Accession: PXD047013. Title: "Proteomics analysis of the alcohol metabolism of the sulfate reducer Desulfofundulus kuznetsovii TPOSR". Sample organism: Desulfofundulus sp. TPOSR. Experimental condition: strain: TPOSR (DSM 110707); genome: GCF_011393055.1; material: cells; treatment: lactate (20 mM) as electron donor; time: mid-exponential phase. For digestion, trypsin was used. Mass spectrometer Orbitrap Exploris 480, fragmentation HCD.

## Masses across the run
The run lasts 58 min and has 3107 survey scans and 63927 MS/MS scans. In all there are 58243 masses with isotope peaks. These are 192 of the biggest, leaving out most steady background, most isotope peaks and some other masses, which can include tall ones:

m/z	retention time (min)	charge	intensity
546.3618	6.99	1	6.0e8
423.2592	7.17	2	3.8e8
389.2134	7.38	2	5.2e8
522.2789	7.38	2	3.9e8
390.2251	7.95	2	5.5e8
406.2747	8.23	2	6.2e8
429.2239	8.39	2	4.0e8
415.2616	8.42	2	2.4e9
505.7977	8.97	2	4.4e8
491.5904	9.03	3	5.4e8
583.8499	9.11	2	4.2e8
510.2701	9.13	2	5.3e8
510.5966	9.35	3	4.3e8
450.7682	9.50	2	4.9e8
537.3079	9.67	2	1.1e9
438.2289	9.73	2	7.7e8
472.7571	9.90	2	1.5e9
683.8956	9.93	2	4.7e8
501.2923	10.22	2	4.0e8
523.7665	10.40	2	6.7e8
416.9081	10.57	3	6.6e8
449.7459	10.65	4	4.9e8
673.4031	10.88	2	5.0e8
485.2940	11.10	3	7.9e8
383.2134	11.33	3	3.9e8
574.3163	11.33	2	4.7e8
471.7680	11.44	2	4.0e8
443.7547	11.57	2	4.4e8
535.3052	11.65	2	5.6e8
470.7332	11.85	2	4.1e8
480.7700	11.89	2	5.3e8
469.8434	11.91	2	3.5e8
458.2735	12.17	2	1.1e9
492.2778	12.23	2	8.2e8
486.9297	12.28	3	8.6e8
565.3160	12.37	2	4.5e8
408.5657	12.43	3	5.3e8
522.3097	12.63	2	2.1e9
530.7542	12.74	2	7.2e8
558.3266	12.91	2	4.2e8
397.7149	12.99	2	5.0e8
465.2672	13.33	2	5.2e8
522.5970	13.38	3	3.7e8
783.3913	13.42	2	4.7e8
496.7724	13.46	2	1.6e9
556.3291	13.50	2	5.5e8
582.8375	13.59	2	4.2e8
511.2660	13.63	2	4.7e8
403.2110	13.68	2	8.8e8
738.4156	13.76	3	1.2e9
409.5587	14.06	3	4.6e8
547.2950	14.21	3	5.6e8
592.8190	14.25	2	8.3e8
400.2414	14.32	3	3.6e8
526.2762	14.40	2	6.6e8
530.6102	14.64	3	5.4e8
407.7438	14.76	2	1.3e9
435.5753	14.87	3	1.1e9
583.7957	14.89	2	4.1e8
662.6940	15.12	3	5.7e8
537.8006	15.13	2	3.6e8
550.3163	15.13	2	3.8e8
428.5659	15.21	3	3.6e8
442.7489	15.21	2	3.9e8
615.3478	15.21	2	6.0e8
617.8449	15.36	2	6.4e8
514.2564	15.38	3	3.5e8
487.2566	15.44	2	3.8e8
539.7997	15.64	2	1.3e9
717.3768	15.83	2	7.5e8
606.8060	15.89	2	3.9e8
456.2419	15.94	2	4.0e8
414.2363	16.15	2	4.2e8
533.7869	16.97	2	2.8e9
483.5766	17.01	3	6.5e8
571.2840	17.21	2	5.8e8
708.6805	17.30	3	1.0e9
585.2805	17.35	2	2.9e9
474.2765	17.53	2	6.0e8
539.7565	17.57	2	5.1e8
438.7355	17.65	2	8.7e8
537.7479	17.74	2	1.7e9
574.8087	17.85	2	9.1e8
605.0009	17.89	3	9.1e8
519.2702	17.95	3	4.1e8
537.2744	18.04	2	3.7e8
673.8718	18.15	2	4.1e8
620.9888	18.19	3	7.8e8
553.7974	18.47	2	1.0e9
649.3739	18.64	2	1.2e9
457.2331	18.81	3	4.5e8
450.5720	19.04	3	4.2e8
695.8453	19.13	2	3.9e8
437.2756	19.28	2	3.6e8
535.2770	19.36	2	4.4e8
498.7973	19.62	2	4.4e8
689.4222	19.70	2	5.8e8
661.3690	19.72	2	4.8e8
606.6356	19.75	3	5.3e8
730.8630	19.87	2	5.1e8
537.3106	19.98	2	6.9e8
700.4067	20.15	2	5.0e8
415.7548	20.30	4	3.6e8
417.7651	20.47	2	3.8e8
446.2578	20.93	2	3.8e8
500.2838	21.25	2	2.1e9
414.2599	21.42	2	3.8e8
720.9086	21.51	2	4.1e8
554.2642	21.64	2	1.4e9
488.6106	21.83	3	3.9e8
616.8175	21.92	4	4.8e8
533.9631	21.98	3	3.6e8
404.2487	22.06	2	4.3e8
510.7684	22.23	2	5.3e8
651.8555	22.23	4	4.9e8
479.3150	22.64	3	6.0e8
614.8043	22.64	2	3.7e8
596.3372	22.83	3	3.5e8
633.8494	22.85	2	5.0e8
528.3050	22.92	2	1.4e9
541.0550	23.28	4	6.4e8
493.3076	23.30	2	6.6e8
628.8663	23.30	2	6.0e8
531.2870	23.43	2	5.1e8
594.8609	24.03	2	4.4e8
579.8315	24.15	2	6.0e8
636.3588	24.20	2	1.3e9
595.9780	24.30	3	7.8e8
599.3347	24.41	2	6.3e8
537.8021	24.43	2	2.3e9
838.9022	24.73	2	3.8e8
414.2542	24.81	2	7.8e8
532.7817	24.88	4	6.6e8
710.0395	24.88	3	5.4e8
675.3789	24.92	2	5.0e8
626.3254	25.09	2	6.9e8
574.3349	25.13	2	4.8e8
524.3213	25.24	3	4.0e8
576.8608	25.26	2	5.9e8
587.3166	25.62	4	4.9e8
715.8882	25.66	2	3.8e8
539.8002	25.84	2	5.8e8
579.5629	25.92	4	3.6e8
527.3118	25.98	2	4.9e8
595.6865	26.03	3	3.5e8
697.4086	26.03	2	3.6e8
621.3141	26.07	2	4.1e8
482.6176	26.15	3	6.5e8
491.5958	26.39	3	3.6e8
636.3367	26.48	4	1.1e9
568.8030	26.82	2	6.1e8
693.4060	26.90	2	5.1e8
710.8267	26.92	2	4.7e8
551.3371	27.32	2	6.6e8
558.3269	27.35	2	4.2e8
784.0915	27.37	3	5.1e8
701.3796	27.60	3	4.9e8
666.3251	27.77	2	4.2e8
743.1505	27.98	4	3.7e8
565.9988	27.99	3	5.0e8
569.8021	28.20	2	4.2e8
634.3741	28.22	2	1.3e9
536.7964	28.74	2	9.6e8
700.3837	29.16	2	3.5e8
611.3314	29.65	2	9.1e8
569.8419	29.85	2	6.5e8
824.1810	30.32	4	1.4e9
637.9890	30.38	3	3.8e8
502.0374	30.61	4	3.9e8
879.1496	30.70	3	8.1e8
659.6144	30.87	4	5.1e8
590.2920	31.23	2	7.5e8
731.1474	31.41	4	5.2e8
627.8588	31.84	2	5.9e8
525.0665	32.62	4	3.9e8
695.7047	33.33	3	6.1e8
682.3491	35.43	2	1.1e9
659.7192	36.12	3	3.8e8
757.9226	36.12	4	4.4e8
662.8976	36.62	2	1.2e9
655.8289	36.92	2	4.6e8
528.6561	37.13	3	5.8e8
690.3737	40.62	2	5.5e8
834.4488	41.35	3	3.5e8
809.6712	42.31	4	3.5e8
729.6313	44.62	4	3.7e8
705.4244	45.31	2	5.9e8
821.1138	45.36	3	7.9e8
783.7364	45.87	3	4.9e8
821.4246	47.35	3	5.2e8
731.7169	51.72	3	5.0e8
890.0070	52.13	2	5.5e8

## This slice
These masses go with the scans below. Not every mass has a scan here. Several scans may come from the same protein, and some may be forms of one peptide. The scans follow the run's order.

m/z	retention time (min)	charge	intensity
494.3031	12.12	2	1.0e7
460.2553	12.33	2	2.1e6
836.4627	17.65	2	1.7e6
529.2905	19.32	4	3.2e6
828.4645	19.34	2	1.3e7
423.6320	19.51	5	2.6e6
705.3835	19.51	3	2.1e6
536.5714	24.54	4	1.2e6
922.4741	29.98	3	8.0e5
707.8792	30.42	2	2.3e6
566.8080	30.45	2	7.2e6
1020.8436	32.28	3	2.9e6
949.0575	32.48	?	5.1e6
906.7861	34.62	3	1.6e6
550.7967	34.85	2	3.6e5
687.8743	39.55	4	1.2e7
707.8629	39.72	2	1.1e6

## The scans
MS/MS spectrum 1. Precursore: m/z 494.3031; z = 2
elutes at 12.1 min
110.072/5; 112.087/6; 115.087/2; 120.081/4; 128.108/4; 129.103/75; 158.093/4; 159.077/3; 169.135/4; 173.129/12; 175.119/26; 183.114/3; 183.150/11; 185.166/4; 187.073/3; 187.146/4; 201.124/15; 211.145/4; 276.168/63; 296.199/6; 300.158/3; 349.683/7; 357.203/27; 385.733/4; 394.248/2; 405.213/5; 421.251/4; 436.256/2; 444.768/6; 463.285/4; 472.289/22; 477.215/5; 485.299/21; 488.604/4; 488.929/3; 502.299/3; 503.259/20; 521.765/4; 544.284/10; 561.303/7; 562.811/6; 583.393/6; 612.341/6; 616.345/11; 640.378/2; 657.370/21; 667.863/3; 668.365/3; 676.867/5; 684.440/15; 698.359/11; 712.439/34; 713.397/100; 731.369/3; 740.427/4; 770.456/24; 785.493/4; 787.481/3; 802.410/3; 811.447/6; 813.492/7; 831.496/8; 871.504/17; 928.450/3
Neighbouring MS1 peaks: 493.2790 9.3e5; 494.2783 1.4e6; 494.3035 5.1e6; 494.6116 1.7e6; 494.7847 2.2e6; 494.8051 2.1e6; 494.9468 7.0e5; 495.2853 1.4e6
Possible identities: {"VTIIRETR": "very high"}
Protein: Ribonuclease Y (rny, A0A1M6B8V6, Desulfofundulus thermosubterraneus)
Interpreted peaks: 112.09 = R-NH3 immonium | 158.09 = y(1)-NH3 | 173.13 = a(2) | 175.12 = y(1) | 183.11 = b(2)-H2O | 201.12 = b(2) | 276.17 = y(2) | 296.20 = b(3)-H2O | 385.73 = y(6)-NH3 2+ | 394.25 = y(6) 2+ | 405.21 = y(3) | 436.26 = y(7)-NH3 2+ | 444.77 = y(7) 2+ | 485.30 = parent-H2O 2+ | 544.28 = y(4)-NH3 | 583.39 = b(5) | 657.37 = y(5)-NH3 | 684.44 = a(6) | 712.44 = b(6) | 770.46 = y(6)-NH3 | 785.49 = a(7) | 787.48 = y(6) | 813.49 = b(7) | 871.50 = y(7)-NH3

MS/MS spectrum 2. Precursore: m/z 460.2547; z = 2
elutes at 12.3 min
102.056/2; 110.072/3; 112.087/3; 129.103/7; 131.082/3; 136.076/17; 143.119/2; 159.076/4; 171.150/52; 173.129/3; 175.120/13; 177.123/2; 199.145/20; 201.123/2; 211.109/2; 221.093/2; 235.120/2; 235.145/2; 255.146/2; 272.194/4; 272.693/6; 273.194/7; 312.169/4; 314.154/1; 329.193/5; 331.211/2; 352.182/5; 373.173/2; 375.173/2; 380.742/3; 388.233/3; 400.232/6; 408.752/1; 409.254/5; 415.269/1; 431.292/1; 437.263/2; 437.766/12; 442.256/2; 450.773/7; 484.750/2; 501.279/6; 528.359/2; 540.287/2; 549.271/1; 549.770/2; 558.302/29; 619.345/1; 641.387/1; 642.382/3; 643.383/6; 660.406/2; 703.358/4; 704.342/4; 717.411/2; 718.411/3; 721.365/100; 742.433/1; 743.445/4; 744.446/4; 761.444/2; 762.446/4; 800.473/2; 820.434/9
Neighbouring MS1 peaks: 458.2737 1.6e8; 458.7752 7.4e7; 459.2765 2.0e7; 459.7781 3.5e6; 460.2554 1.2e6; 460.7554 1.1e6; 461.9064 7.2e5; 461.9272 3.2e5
Possible identities: {"VVYGTAGPR": "very high"}
Protein: DNA mismatch repair protein MutS (mutS, A0A1M6BMV7, Desulfofundulus thermosubterraneus)
Interpreted peaks: 112.09 = R-NH3 immonium | 131.08 = int(GT-CO) | 136.08 = Y immonium | 159.08 = int(GT) | 171.15 = a(2) | 175.12 = y(1) | 199.15 = b(2) | 221.09 = int(YG) | 255.15 = y(2)-NH3 | 312.17 = y(3)-NH3 | 329.19 = y(3) | 352.18 = y(7)-H2O 2+ | 400.23 = y(4) | 501.28 = y(5) | 540.29 = y(6)-H2O | 558.30 = y(6) | 703.36 = y(7)-H2O | 704.34 = y(7)-NH3 | 721.37 = y(7) | 820.43 = y(8)

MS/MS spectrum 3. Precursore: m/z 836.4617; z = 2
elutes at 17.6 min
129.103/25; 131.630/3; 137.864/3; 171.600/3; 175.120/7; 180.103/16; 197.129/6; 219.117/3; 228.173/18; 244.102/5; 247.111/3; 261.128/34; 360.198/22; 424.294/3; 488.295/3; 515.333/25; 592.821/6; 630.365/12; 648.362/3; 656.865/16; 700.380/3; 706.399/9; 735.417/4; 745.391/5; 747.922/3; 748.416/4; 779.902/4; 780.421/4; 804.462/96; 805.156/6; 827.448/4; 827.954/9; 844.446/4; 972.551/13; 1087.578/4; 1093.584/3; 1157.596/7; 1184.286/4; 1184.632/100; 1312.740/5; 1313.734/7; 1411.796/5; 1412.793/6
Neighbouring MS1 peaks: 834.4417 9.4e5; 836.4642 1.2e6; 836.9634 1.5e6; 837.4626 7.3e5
Possible identities: {"IM[Oxidation]VKPDKVDDLGAVR": "very high"}
Protein: Ribonuclease Y (rny, A0A1M6B8V6, Desulfofundulus thermosubterraneus)
Interpreted peaks: 175.12 = y(1) | 197.13 = b(2)-CH4SO | 219.12 = int(M[Oxidation]V-CO) | 228.17 = int(VK) | 247.11 = int(M[Oxidation]V) | 261.13 = b(2) | 360.20 = b(3) | 424.29 = b(4)-CH4SO | 488.30 = b(4) | 515.33 = y(5) | 592.82 = y(11) 2+ | 630.37 = y(6) | 648.36 = y(12)-NH3 2+ | 656.87 = y(12) 2+ | 700.38 = b(6) | 706.40 = y(13) 2+ | 745.39 = y(7) | 804.46 = parent-CH4SO 2+ | 827.45 = parent-H2O 2+ | 827.95 = parent-NH3 2+ | 844.45 = y(8) | 972.55 = y(9) | 1087.58 = y(10) | 1157.60 = b(10) | 1184.63 = y(11) | 1312.74 = y(12) | 1313.73 = y(12) M+1 | 1411.80 = y(13) | 1412.79 = y(13) M+1

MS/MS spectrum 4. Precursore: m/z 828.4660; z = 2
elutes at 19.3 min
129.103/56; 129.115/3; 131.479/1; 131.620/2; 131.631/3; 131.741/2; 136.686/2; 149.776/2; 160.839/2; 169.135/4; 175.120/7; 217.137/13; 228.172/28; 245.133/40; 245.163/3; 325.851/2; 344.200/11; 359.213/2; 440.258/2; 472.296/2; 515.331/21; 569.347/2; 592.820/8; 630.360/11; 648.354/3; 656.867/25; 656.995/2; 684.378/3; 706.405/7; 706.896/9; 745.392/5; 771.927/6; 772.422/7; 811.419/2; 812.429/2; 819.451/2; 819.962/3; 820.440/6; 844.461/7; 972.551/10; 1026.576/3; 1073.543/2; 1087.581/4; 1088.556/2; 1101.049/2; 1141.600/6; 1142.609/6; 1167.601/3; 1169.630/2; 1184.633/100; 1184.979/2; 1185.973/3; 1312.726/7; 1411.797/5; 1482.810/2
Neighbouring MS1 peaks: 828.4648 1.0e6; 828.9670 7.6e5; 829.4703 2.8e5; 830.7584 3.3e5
Relative to scan 3, the neutral mass is about 15.99 Da lighter. Recurring here: that scan's y(9), y(10), y(11), y(11) 2+, y(12), y(12) 2+, y(13) and y(13) 2+. Shifted by that mass: that scan's b(2) to 245.13, b(3) to 344.20, b(4) to 472.30, b(6) to 684.38, b(10) to 1141.60.
Possible identities: {"IMVKPDKVDDLGAVR": "very high"}
Protein: Ribonuclease Y (rny, A0A1M6B8V6, Desulfofundulus thermosubterraneus)
Interpreted peaks: 129.12 = R immonium | 175.12 = y(1) | 217.14 = a(2) | 228.17 = int(VK) | 245.13 = b(2) | 344.20 = b(3) | 359.21 = int(MVK) | 472.30 = b(4) | 515.33 = y(5) | 569.35 = b(5) | 592.82 = y(11) 2+ | 630.36 = y(6) | 648.35 = y(12)-NH3 2+ | 656.87 = y(12) 2+ | 684.38 = b(6) | 706.41 = y(13) 2+ | 745.39 = y(7) | 771.93 = y(14) 2+ | 772.42 = y(14) 2+ M+1 | 819.45 = parent-H2O 2+ | 819.96 = parent-NH3 2+ | 844.46 = y(8) | 972.55 = y(9) | 1026.58 = b(9) | 1087.58 = y(10) | 1141.60 = b(10) | 1142.61 = b(10) M+1 | 1167.60 = y(11)-NH3 | 1184.63 = y(11) | 1312.73 = y(12) | 1411.80 = y(13)

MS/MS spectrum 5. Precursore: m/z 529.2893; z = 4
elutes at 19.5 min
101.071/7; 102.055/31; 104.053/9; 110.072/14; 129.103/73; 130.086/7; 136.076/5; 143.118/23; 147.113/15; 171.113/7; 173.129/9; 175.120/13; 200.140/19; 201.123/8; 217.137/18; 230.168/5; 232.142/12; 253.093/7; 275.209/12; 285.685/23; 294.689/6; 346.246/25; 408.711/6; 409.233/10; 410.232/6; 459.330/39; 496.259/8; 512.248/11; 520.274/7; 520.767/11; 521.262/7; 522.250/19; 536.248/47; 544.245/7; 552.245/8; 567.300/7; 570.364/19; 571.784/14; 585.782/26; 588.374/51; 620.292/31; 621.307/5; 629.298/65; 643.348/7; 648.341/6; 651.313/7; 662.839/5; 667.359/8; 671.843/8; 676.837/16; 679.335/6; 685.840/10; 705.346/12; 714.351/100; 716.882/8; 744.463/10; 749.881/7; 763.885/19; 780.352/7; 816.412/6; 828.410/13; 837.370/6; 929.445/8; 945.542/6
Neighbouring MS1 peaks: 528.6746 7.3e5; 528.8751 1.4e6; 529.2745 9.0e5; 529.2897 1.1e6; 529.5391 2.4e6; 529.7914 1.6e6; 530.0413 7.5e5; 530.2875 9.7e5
Possible identities: {"AVDHEVEGPHVSIGVELAKK": "very high"}
Protein: Ribonuclease Y (rny, A0A1M6B8V6, Desulfofundulus thermosubterraneus)
Interpreted peaks: 102.06 = E immonium | 110.07 = H immonium | 129.10 = y(1)-H2O | 130.09 = y(1)-NH3 | 143.12 = a(2) | 147.11 = y(1) | 171.11 = b(2) | 173.13 = int(SI-CO) | 200.14 = int(AK) | 201.12 = int(SI) | 230.17 = y(4) 2+ | 253.09 = int(DH) | 275.21 = y(2) | 285.69 = y(5)-H2O 2+ | 294.69 = y(5) 2+ | 346.25 = y(3) | 459.33 = y(4) | 536.25 = b(10) 2+ | 552.25 = b(5) | 570.36 = y(5)-H2O | 585.78 = b(11) 2+ | 588.37 = y(5) | 620.29 = b(12)-H2O 2+ | 629.30 = b(12) 2+ | 651.31 = b(6) | 676.84 = b(13)-H2O 2+ | 685.84 = b(13) 2+ | 705.35 = b(14)-H2O 2+ | 714.35 = b(14) 2+ | 744.46 = y(7) | 763.89 = b(15) 2+ | 780.35 = b(7) | 828.41 = b(16) 2+ | 837.37 = b(8)

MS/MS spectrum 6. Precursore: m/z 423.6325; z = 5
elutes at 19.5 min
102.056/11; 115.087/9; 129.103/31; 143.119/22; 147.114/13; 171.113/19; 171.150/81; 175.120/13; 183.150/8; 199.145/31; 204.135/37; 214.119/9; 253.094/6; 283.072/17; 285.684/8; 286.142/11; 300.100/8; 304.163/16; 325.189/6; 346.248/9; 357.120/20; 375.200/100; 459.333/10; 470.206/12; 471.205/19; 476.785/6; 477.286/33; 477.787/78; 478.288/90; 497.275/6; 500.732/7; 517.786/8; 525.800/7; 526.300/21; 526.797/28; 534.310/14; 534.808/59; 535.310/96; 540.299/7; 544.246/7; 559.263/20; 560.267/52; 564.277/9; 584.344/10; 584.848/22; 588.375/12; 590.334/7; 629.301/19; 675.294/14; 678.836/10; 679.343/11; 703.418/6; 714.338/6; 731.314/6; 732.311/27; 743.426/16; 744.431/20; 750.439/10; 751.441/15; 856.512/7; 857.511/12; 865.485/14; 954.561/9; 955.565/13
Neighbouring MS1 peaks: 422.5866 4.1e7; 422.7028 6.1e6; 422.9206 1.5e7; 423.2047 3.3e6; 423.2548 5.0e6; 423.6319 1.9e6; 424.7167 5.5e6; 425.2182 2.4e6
The same neutral mass as scan 5, in a different charge state and at about the same time. Shared peaks include scan 5's b(2), b(12) 2+, y(1), y(3), y(4) and y(5).
Possible identities: {"AVDHEVEGPHVSIGVELAKK": "high"}
Protein: Ribonuclease Y (rny, A0A1M6B8V6, Desulfofundulus thermosubterraneus)
Interpreted peaks: 102.06 = E immonium | 129.10 = y(1)-H2O | 143.12 = a(2) | 147.11 = y(1) | 171.11 = b(2) | 285.68 = y(5)-H2O 2+ | 286.14 = b(3) | 346.25 = y(3) | 459.33 = y(4) | 588.38 = y(5) | 629.30 = b(12) 2+

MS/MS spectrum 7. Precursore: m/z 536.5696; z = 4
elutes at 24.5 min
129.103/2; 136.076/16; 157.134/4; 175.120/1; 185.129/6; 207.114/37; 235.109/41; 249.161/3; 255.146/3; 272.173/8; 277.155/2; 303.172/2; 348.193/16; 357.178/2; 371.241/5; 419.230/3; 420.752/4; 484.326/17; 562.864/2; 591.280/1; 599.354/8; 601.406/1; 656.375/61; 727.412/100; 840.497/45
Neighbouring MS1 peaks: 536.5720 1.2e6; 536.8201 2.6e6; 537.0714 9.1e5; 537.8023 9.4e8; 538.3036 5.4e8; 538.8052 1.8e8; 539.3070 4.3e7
Possible identities: {"KIEKELDYPGQIKVTIIR": "low"}
Protein: Ribonuclease Y (rny, A0A1M6B8V6, Desulfofundulus thermosubterraneus), if the peptide is right
Interpreted peaks: 136.08 = Y immonium | 175.12 = y(1) | 484.33 = y(4)-H2O | 562.86 = y(10) 2+ | 601.41 = y(5)

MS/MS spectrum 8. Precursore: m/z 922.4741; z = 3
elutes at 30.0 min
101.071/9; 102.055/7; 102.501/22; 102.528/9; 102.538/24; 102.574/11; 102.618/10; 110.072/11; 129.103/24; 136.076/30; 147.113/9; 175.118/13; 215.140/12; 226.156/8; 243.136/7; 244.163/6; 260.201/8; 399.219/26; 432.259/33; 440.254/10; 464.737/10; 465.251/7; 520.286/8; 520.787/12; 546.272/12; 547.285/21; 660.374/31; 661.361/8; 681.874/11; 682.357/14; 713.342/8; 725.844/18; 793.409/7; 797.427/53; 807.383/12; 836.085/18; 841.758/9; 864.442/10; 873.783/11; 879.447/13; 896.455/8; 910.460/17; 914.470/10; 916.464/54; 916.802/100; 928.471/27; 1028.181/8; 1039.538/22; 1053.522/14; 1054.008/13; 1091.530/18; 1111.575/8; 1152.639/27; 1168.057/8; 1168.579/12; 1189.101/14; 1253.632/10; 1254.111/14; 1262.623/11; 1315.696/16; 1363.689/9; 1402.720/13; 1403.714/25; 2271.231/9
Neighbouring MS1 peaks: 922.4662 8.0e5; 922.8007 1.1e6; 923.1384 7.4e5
Possible identities: {"ELGQLNRVEIYSAGQYM[Oxidation]HLDGVTR": "high"}
Protein: DNA mismatch repair protein MutS (mutS, A0A1M6BMV7, Desulfofundulus thermosubterraneus)
Interpreted peaks: 101.07 = Q immonium | 102.06 = a(1) | 110.07 = H immonium | 136.08 = Y immonium | 175.12 = y(1) | 215.14 = a(2) | 243.14 = b(2) | 399.22 = y(7) 2+ | 432.26 = y(4) | 520.29 = b(9) 2+ | 547.29 = y(5) | 660.37 = y(6) | 725.84 = y(13) 2+ | 797.43 = y(7) | 807.38 = y(14) 2+ | 841.76 = y(22) 3+ | 879.45 = y(23) 3+ | 916.46 = parent-H2O 3+ | 916.80 = parent-NH3 3+ | 1039.54 = b(9) | 1053.52 = b(18) 2+ | 1152.64 = b(10) | 1253.63 = y(22)-NH3 2+ | 1315.70 = b(11) | 1402.72 = b(12)

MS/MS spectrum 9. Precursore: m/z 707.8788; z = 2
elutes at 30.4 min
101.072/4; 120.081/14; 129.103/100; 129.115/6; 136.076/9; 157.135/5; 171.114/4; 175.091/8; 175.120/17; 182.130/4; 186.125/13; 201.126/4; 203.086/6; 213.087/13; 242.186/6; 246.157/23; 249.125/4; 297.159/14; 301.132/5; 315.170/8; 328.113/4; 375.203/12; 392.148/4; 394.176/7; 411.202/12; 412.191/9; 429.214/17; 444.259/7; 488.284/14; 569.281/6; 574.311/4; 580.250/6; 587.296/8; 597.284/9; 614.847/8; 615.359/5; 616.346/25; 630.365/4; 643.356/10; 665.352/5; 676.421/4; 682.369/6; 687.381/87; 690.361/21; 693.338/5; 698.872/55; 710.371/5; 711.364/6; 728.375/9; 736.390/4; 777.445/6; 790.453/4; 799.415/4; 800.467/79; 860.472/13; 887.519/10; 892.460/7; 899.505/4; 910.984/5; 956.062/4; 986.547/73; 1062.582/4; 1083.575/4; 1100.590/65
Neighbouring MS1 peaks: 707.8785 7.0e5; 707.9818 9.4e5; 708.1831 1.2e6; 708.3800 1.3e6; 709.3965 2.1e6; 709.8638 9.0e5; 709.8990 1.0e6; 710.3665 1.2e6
Possible identities: {"EGKNWLAQLEAR": "very high"}
Protein: DNA mismatch repair protein MutS (mutS, A0A1M6BMV7, Desulfofundulus thermosubterraneus)
Interpreted peaks: 101.07 = Q immonium | 129.12 = R immonium | 175.12 = y(1) | 186.13 = int(GK) | 246.16 = y(2) | 297.16 = b(3)-H2O | 301.13 = int(NW) | 315.17 = b(3) | 375.20 = y(3) | 411.20 = b(4)-H2O | 429.21 = b(4) | 488.28 = y(4) | 597.28 = b(5)-H2O | 614.85 = y(10) 2+ | 616.35 = y(5) | 643.36 = y(11) 2+ | 687.38 = y(6) | 698.87 = parent-H2O 2+ | 710.37 = b(6)-H2O | 728.38 = b(6) | 799.42 = b(7) | 800.47 = y(7) | 986.55 = y(8) | 1083.58 = y(9)-NH3 | 1100.59 = y(9)

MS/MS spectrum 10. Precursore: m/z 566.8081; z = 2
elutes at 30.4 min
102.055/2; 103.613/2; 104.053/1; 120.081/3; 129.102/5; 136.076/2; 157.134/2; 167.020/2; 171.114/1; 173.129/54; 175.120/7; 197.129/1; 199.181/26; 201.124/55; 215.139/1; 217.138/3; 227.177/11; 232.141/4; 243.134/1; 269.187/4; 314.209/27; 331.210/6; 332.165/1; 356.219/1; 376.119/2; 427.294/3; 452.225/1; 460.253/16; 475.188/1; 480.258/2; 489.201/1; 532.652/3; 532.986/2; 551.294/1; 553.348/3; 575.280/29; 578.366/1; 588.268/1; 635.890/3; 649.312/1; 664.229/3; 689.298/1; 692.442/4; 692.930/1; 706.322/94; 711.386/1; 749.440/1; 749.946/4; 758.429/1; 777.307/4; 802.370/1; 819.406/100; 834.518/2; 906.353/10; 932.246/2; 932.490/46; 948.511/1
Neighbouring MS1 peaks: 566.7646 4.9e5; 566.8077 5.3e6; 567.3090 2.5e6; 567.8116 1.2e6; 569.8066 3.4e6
Possible identities: {"SLIIMDEVGR": "moderate", "SLILMDEVGR": "very low"}
Protein: DNA mismatch repair protein MutS (mutS, A0A1M6BMV7, Desulfofundulus thermosubterraneus)
Interpreted peaks under the best match: 102.06 = E immonium | 104.05 = M immonium | 173.13 = a(2) | 175.12 = y(1) | 199.18 = int(LI-CO) | 201.12 = b(2) | 227.18 = int(LI) | 232.14 = y(2) | 314.21 = b(3) | 331.21 = y(3) | 376.12 = int(MDE) | 427.29 = b(4) | 460.25 = y(4) | 475.19 = int(MDEV) | 489.20 = int(IMDE) | 575.28 = y(5) | 689.30 = y(6)-NH3 | 706.32 = y(6) | 819.41 = y(7) | 932.49 = y(8)

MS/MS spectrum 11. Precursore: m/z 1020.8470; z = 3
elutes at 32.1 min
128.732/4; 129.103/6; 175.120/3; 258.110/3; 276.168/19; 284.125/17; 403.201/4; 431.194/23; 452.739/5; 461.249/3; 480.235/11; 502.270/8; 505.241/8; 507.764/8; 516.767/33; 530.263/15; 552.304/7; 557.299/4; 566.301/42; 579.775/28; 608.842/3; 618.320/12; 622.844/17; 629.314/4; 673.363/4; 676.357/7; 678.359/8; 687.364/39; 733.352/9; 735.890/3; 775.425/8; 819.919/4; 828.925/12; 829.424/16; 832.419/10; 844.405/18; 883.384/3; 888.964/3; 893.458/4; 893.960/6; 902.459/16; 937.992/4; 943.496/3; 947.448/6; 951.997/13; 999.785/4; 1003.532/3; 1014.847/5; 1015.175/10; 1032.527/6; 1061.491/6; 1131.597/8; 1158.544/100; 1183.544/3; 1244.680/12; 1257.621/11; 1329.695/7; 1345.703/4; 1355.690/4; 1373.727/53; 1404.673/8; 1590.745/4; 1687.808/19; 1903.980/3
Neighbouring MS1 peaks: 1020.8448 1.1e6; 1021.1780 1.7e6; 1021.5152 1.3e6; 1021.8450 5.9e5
Possible identities: {"EGRHPVVEQVLEPGEFVPNDVDLGGDTR": "very high"}
Protein: DNA mismatch repair protein MutS (mutS, A0A1M6BMV7, Desulfofundulus thermosubterraneus)
Interpreted peaks: 175.12 = y(1) | 258.11 = int(EQ) | 276.17 = y(2) | 284.13 = int(EPG) | 431.19 = y(4)-NH3 | 452.74 = b(8) 2+ | 480.24 = b(4) | 505.24 = y(5) | 507.76 = b(9)-H2O 2+ | 516.77 = b(9) 2+ | 530.26 = int(PGEFV) | 557.30 = b(10)-H2O 2+ | 566.30 = b(10) 2+ | 579.78 = y(11) 2+ | 618.32 = y(6) | 622.84 = b(11) 2+ | 629.31 = y(12) 2+ | 676.36 = b(6) | 678.36 = b(12)-H2O 2+ | 687.36 = b(12) 2+ | 733.35 = y(7) | 735.89 = b(13) 2+ | 775.43 = b(7) | 819.92 = b(15)-H2O 2+ | 828.93 = b(15) 2+ | 829.42 = b(15) 2+ M+1 | 832.42 = y(8) | 844.41 = y(16) 2+ | 893.46 = b(16)-H2O 2+ | 893.96 = b(16)-H2O 2+ M+1 | 902.46 = b(16) 2+ | 947.45 = y(9) | 952.00 = b(17) 2+ | 1014.85 = parent-H2O 3+ | 1015.18 = parent-NH3 3+ | 1032.53 = b(9) | 1061.49 = y(10) | 1131.60 = b(10) | 1158.54 = y(11) | 1244.68 = b(11) | 1257.62 = y(12) | 1373.73 = b(12) | 1404.67 = y(13) | 1590.75 = y(15) | 1687.81 = y(16)

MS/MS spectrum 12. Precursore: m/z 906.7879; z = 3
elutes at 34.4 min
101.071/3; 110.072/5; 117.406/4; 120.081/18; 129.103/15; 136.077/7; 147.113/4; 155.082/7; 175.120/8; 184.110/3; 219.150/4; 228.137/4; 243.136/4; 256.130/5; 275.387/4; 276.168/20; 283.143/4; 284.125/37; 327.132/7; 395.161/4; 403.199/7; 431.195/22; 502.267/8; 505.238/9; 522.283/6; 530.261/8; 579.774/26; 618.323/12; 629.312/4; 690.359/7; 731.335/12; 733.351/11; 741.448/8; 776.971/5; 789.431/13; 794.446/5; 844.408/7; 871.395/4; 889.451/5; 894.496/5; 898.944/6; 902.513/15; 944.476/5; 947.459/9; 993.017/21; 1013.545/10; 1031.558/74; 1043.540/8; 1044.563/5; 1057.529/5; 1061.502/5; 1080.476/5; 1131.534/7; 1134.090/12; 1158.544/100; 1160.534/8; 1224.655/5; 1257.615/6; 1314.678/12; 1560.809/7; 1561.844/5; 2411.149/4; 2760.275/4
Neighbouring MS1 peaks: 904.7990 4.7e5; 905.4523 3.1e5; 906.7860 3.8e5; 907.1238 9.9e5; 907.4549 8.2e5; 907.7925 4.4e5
Against scan 11, the neutral mass is about 342.18 Da lighter. Shared peaks include that scan's y(7), y(9), y(10), y(11), y(11) 2+, y(12), y(12) 2+ and y(16) 2+. Moved by the same mass: scan 11's b(9) to 690.36 (b(6) here), b(10) to 789.43 (b(7) here), b(11) to 902.51 (b(8) here), b(12) to 1031.56 (b(9) here).
Possible identities: {"HPVVEQVLEPGEFVPNDVDLGGDTR": "very high"}
Protein: DNA mismatch repair protein MutS (mutS, A0A1M6BMV7, Desulfofundulus thermosubterraneus)
Interpreted peaks: 101.07 = Q immonium | 110.07 = H immonium | 120.08 = F immonium | 155.08 = int(PG) | 175.12 = y(1) | 228.14 = int(QV) | 243.14 = int(LE) | 276.17 = y(2) | 284.13 = int(EPG) | 327.13 = int(PND) | 431.20 = y(4)-NH3 | 505.24 = y(5) | 530.26 = int(PGEFV) | 579.77 = y(11) 2+ | 618.32 = y(6) | 629.31 = y(12) 2+ | 690.36 = b(6) | 733.35 = y(7) | 789.43 = b(7) | 844.41 = y(16) 2+ | 902.51 = b(8) | 947.46 = y(9) | 1013.55 = b(9)-H2O | 1031.56 = b(9) | 1061.50 = y(10) | 1158.54 = y(11) | 1257.62 = y(12) | 1314.68 = b(12) | 1560.81 = b(14)

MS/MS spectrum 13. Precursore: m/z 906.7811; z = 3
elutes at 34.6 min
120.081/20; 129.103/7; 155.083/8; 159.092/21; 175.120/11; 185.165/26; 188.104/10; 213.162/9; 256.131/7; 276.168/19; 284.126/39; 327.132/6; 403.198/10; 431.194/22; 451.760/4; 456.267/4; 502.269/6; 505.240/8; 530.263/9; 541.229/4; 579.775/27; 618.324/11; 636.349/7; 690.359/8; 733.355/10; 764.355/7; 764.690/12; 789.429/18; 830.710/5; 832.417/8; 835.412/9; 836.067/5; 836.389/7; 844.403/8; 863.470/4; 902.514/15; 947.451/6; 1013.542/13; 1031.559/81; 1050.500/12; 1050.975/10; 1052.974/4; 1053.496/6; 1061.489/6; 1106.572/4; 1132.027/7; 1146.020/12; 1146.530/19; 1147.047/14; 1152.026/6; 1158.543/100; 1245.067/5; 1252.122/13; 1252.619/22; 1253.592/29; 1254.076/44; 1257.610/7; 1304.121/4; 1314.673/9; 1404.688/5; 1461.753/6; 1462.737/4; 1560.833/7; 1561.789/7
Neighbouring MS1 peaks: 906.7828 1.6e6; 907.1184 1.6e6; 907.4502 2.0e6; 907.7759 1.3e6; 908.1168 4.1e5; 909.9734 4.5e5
Same precursor as scan 12 and at about the same time. The peaks in common include scan 12's y(6), y(7), y(9), y(10), y(11), y(11) 2+, y(12) and y(16) 2+.
Possible identities: {"HPVVEQVLEPGEFVPNDVDLGGDTR": "high"}
Protein: DNA mismatch repair protein MutS (mutS, A0A1M6BMV7, Desulfofundulus thermosubterraneus)
Interpreted peaks: 120.08 = F immonium | 155.08 = int(PG) | 175.12 = y(1) | 185.17 = int(VL-CO) | 213.16 = int(VL) | 276.17 = y(2) | 284.13 = int(EPG) | 327.13 = int(PND) | 431.19 = y(4)-NH3 | 451.76 = b(8) 2+ | 505.24 = y(5) | 530.26 = int(PGEFV) | 541.23 = int(PNDVD) | 579.78 = y(11) 2+ | 618.32 = y(6) | 690.36 = b(6) | 733.36 = y(7) | 789.43 = b(7) | 832.42 = y(8) | 844.40 = y(16) 2+ | 902.51 = b(8) | 947.45 = y(9) | 1013.54 = b(9)-H2O | 1031.56 = b(9) | 1061.49 = y(10) | 1158.54 = y(11) | 1257.61 = y(12) | 1314.67 = b(12) | 1404.69 = y(13) | 1461.75 = b(13)

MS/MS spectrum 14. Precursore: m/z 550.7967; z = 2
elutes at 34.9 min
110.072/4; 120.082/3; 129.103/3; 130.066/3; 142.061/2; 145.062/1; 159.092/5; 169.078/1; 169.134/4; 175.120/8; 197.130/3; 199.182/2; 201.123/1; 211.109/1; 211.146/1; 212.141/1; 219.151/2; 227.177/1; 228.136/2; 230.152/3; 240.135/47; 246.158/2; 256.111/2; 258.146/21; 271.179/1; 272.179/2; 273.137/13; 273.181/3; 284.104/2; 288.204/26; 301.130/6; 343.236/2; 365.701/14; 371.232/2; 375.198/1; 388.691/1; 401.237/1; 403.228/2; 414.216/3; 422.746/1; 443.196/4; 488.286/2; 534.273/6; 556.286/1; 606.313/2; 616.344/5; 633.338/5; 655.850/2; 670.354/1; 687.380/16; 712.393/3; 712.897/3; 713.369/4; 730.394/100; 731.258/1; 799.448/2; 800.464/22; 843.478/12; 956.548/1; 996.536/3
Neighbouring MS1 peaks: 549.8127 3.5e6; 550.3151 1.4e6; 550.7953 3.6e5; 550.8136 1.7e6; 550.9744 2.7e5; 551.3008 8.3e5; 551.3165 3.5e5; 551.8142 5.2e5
Compared with scan 9, the neutral mass is about 314.16 Da lighter. The peaks in common include scan 9's y(1), y(2), y(3), y(4), y(5), y(6) and y(7). Moved by the same mass: scan 9's b(6) to 414.22 (b(3) here).
Possible identities: {"NWLAQLEAR": "very high"}
Protein: DNA mismatch repair protein MutS (mutS, A0A1M6BMV7, Desulfofundulus thermosubterraneus)
Interpreted peaks: 159.09 = W immonium | 175.12 = y(1) | 246.16 = y(2) | 273.14 = a(2) | 284.10 = b(2)-NH3 | 301.13 = b(2) | 375.20 = y(3) | 414.22 = b(3) | 488.29 = y(4) | 616.34 = y(5) | 670.35 = y(6)-NH3 | 687.38 = y(6) | 800.46 = y(7)

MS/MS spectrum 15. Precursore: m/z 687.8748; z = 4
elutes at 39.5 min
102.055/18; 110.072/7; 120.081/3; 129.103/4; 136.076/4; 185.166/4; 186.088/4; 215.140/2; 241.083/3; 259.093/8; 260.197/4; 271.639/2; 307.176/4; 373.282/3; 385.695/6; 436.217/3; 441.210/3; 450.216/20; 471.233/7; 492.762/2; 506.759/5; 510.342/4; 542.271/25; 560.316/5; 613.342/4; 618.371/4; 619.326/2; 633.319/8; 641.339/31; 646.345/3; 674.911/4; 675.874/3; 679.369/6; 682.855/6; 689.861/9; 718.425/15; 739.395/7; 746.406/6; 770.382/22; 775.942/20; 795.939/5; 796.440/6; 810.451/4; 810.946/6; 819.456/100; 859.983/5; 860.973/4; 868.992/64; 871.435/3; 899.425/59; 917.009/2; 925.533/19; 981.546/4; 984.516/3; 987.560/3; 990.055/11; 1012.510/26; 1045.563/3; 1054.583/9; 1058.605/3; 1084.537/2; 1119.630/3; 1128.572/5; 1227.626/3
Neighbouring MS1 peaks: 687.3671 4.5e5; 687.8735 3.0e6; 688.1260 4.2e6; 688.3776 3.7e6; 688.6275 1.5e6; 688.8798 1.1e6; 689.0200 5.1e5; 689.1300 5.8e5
Possible identities: {"ARQDAVEELVND[Dehydrated]SLARQELQQLLK": "very low", "ARQDAVEELVNDS[Dehydrated]LARQELQQLLK": "very low", "ARQDAVEELVNDSLARQE[Dehydrated]LQQLLK": "very low"}
Protein: DNA mismatch repair protein MutS (mutS, A0A1M6BMV7, Desulfofundulus thermosubterraneus), if the peptide is right
Interpreted peaks under the best match: 102.06 = E immonium | 129.10 = y(1)-H2O | 241.08 = int(EE-H2O) | 259.09 = int(EE) | 260.20 = y(2) | 271.64 = b(5) 2+ | 373.28 = y(3) | 385.70 = b(7) 2+ | 441.21 = b(8)-H2O 2+ | 450.22 = b(8) 2+ | 471.23 = b(4) | 506.76 = b(9) 2+ | 542.27 = b(5) | 613.34 = a(6) | 641.34 = b(6) | 770.38 = b(7) | 810.45 = y(14)-H2O 2+ | 810.95 = y(14)-NH3 2+ | 819.46 = y(14) 2+ | 859.98 = y(15)-H2O 2+ | 868.99 = y(15) 2+ | 871.44 = a(8) | 899.43 = b(8) | 925.53 = y(16) 2+ | 981.55 = y(17)-NH3 2+ | 984.52 = a(9) | 990.06 = y(17) 2+ | 1012.51 = b(9) | 1045.56 = y(18)-H2O 2+ | 1054.58 = y(18) 2+

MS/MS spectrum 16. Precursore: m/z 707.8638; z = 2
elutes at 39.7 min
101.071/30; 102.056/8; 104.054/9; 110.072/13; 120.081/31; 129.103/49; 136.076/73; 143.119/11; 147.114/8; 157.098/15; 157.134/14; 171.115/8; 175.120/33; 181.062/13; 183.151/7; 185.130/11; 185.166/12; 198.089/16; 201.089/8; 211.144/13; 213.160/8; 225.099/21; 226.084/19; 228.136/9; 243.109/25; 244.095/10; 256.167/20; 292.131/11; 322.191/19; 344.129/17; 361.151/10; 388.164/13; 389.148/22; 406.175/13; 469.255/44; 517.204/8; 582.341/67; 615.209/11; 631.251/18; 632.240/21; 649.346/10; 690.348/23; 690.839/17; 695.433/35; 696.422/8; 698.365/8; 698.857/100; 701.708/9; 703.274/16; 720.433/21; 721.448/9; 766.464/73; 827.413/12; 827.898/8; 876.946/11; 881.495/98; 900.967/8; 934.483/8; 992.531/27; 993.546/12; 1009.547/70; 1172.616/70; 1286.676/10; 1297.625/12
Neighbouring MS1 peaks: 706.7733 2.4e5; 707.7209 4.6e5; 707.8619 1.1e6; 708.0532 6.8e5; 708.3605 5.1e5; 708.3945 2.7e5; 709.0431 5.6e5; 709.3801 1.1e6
Possible identities: {"QNYQDAILFFR": "very high"}
Protein: DNA mismatch repair protein MutS (mutS, A0A1M6BMV7, Desulfofundulus thermosubterraneus)
Interpreted peaks: 101.07 = a(1) | 120.08 = F immonium | 136.08 = Y immonium | 157.13 = int(AI-CO) | 175.12 = y(1) | 185.13 = int(AI) | 225.10 = b(2)-H2O | 226.08 = b(2)-NH3 | 243.11 = b(2) | 244.10 = int(QD) | 292.13 = int(YQ) | 322.19 = y(2) | 388.16 = b(3)-H2O | 389.15 = b(3)-NH3 | 406.18 = b(3) | 469.26 = y(3) | 517.20 = b(4)-NH3 | 582.34 = y(4) | 631.25 = b(5)-H2O | 632.24 = b(5)-NH3 | 695.43 = y(5) | 698.86 = parent-H2O 2+ | 703.27 = b(6)-NH3 | 766.46 = y(6) | 881.50 = y(7) | 992.53 = y(8)-NH3 | 1009.55 = y(8) | 1172.62 = y(9) | 1286.68 = y(10)

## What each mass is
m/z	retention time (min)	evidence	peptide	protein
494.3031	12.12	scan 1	VTIIRETR	rny
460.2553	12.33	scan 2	VVYGTAGPR	mutS
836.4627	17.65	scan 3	IM[Oxidation]VKPDKVDDLGAVR	rny
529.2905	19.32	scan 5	AVDHEVEGPHVSIGVELAKK	rny
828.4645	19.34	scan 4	IMVKPDKVDDLGAVR	rny
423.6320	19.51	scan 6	AVDHEVEGPHVSIGVELAKK	rny
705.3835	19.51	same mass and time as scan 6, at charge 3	AVDHEVEGPHVSIGVELAKK	rny
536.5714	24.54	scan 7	KIEKELDYPGQIKVTIIR (uncertain)	rny, if the peptide is right
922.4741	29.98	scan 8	ELGQLNRVEIYSAGQYM[Oxidation]HLDGVTR	mutS
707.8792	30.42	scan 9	EGKNWLAQLEAR	mutS
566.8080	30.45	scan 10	SLIIMDEVGR (I or L uncertain)	mutS
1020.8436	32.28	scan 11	EGRHPVVEQVLEPGEFVPNDVDLGGDTR	mutS
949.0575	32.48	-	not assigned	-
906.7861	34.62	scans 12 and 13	HPVVEQVLEPGEFVPNDVDLGGDTR	mutS
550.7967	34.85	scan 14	NWLAQLEAR	mutS
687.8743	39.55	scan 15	ARQDAVEELVND[Dehydrated]SLARQELQQLLK (only a guess)	mutS, if the peptide is right
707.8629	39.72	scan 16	QNYQDAILFFR	mutS

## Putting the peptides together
- Scans 1, 3, 4, 5 and 6: 3 peptides of Ribonuclease Y (rny, A0A1M6B8V6, Desulfofundulus thermosubterraneus). These scans cover residues 365-384, 464-478 and 499-506 of its 512 residues. Scan 7 may belong here too.
- Scans 2, 8, 9, 10, 11, 12, 13, 14 and 16: 8 peptides of DNA mismatch repair protein MutS (mutS, A0A1M6BMV7, Desulfofundulus thermosubterraneus). These scans cover residues 16-26, 248-271, 356-364, 443-454, 583-610 and 690-699 of its 868 residues. Scan 15 may belong here too.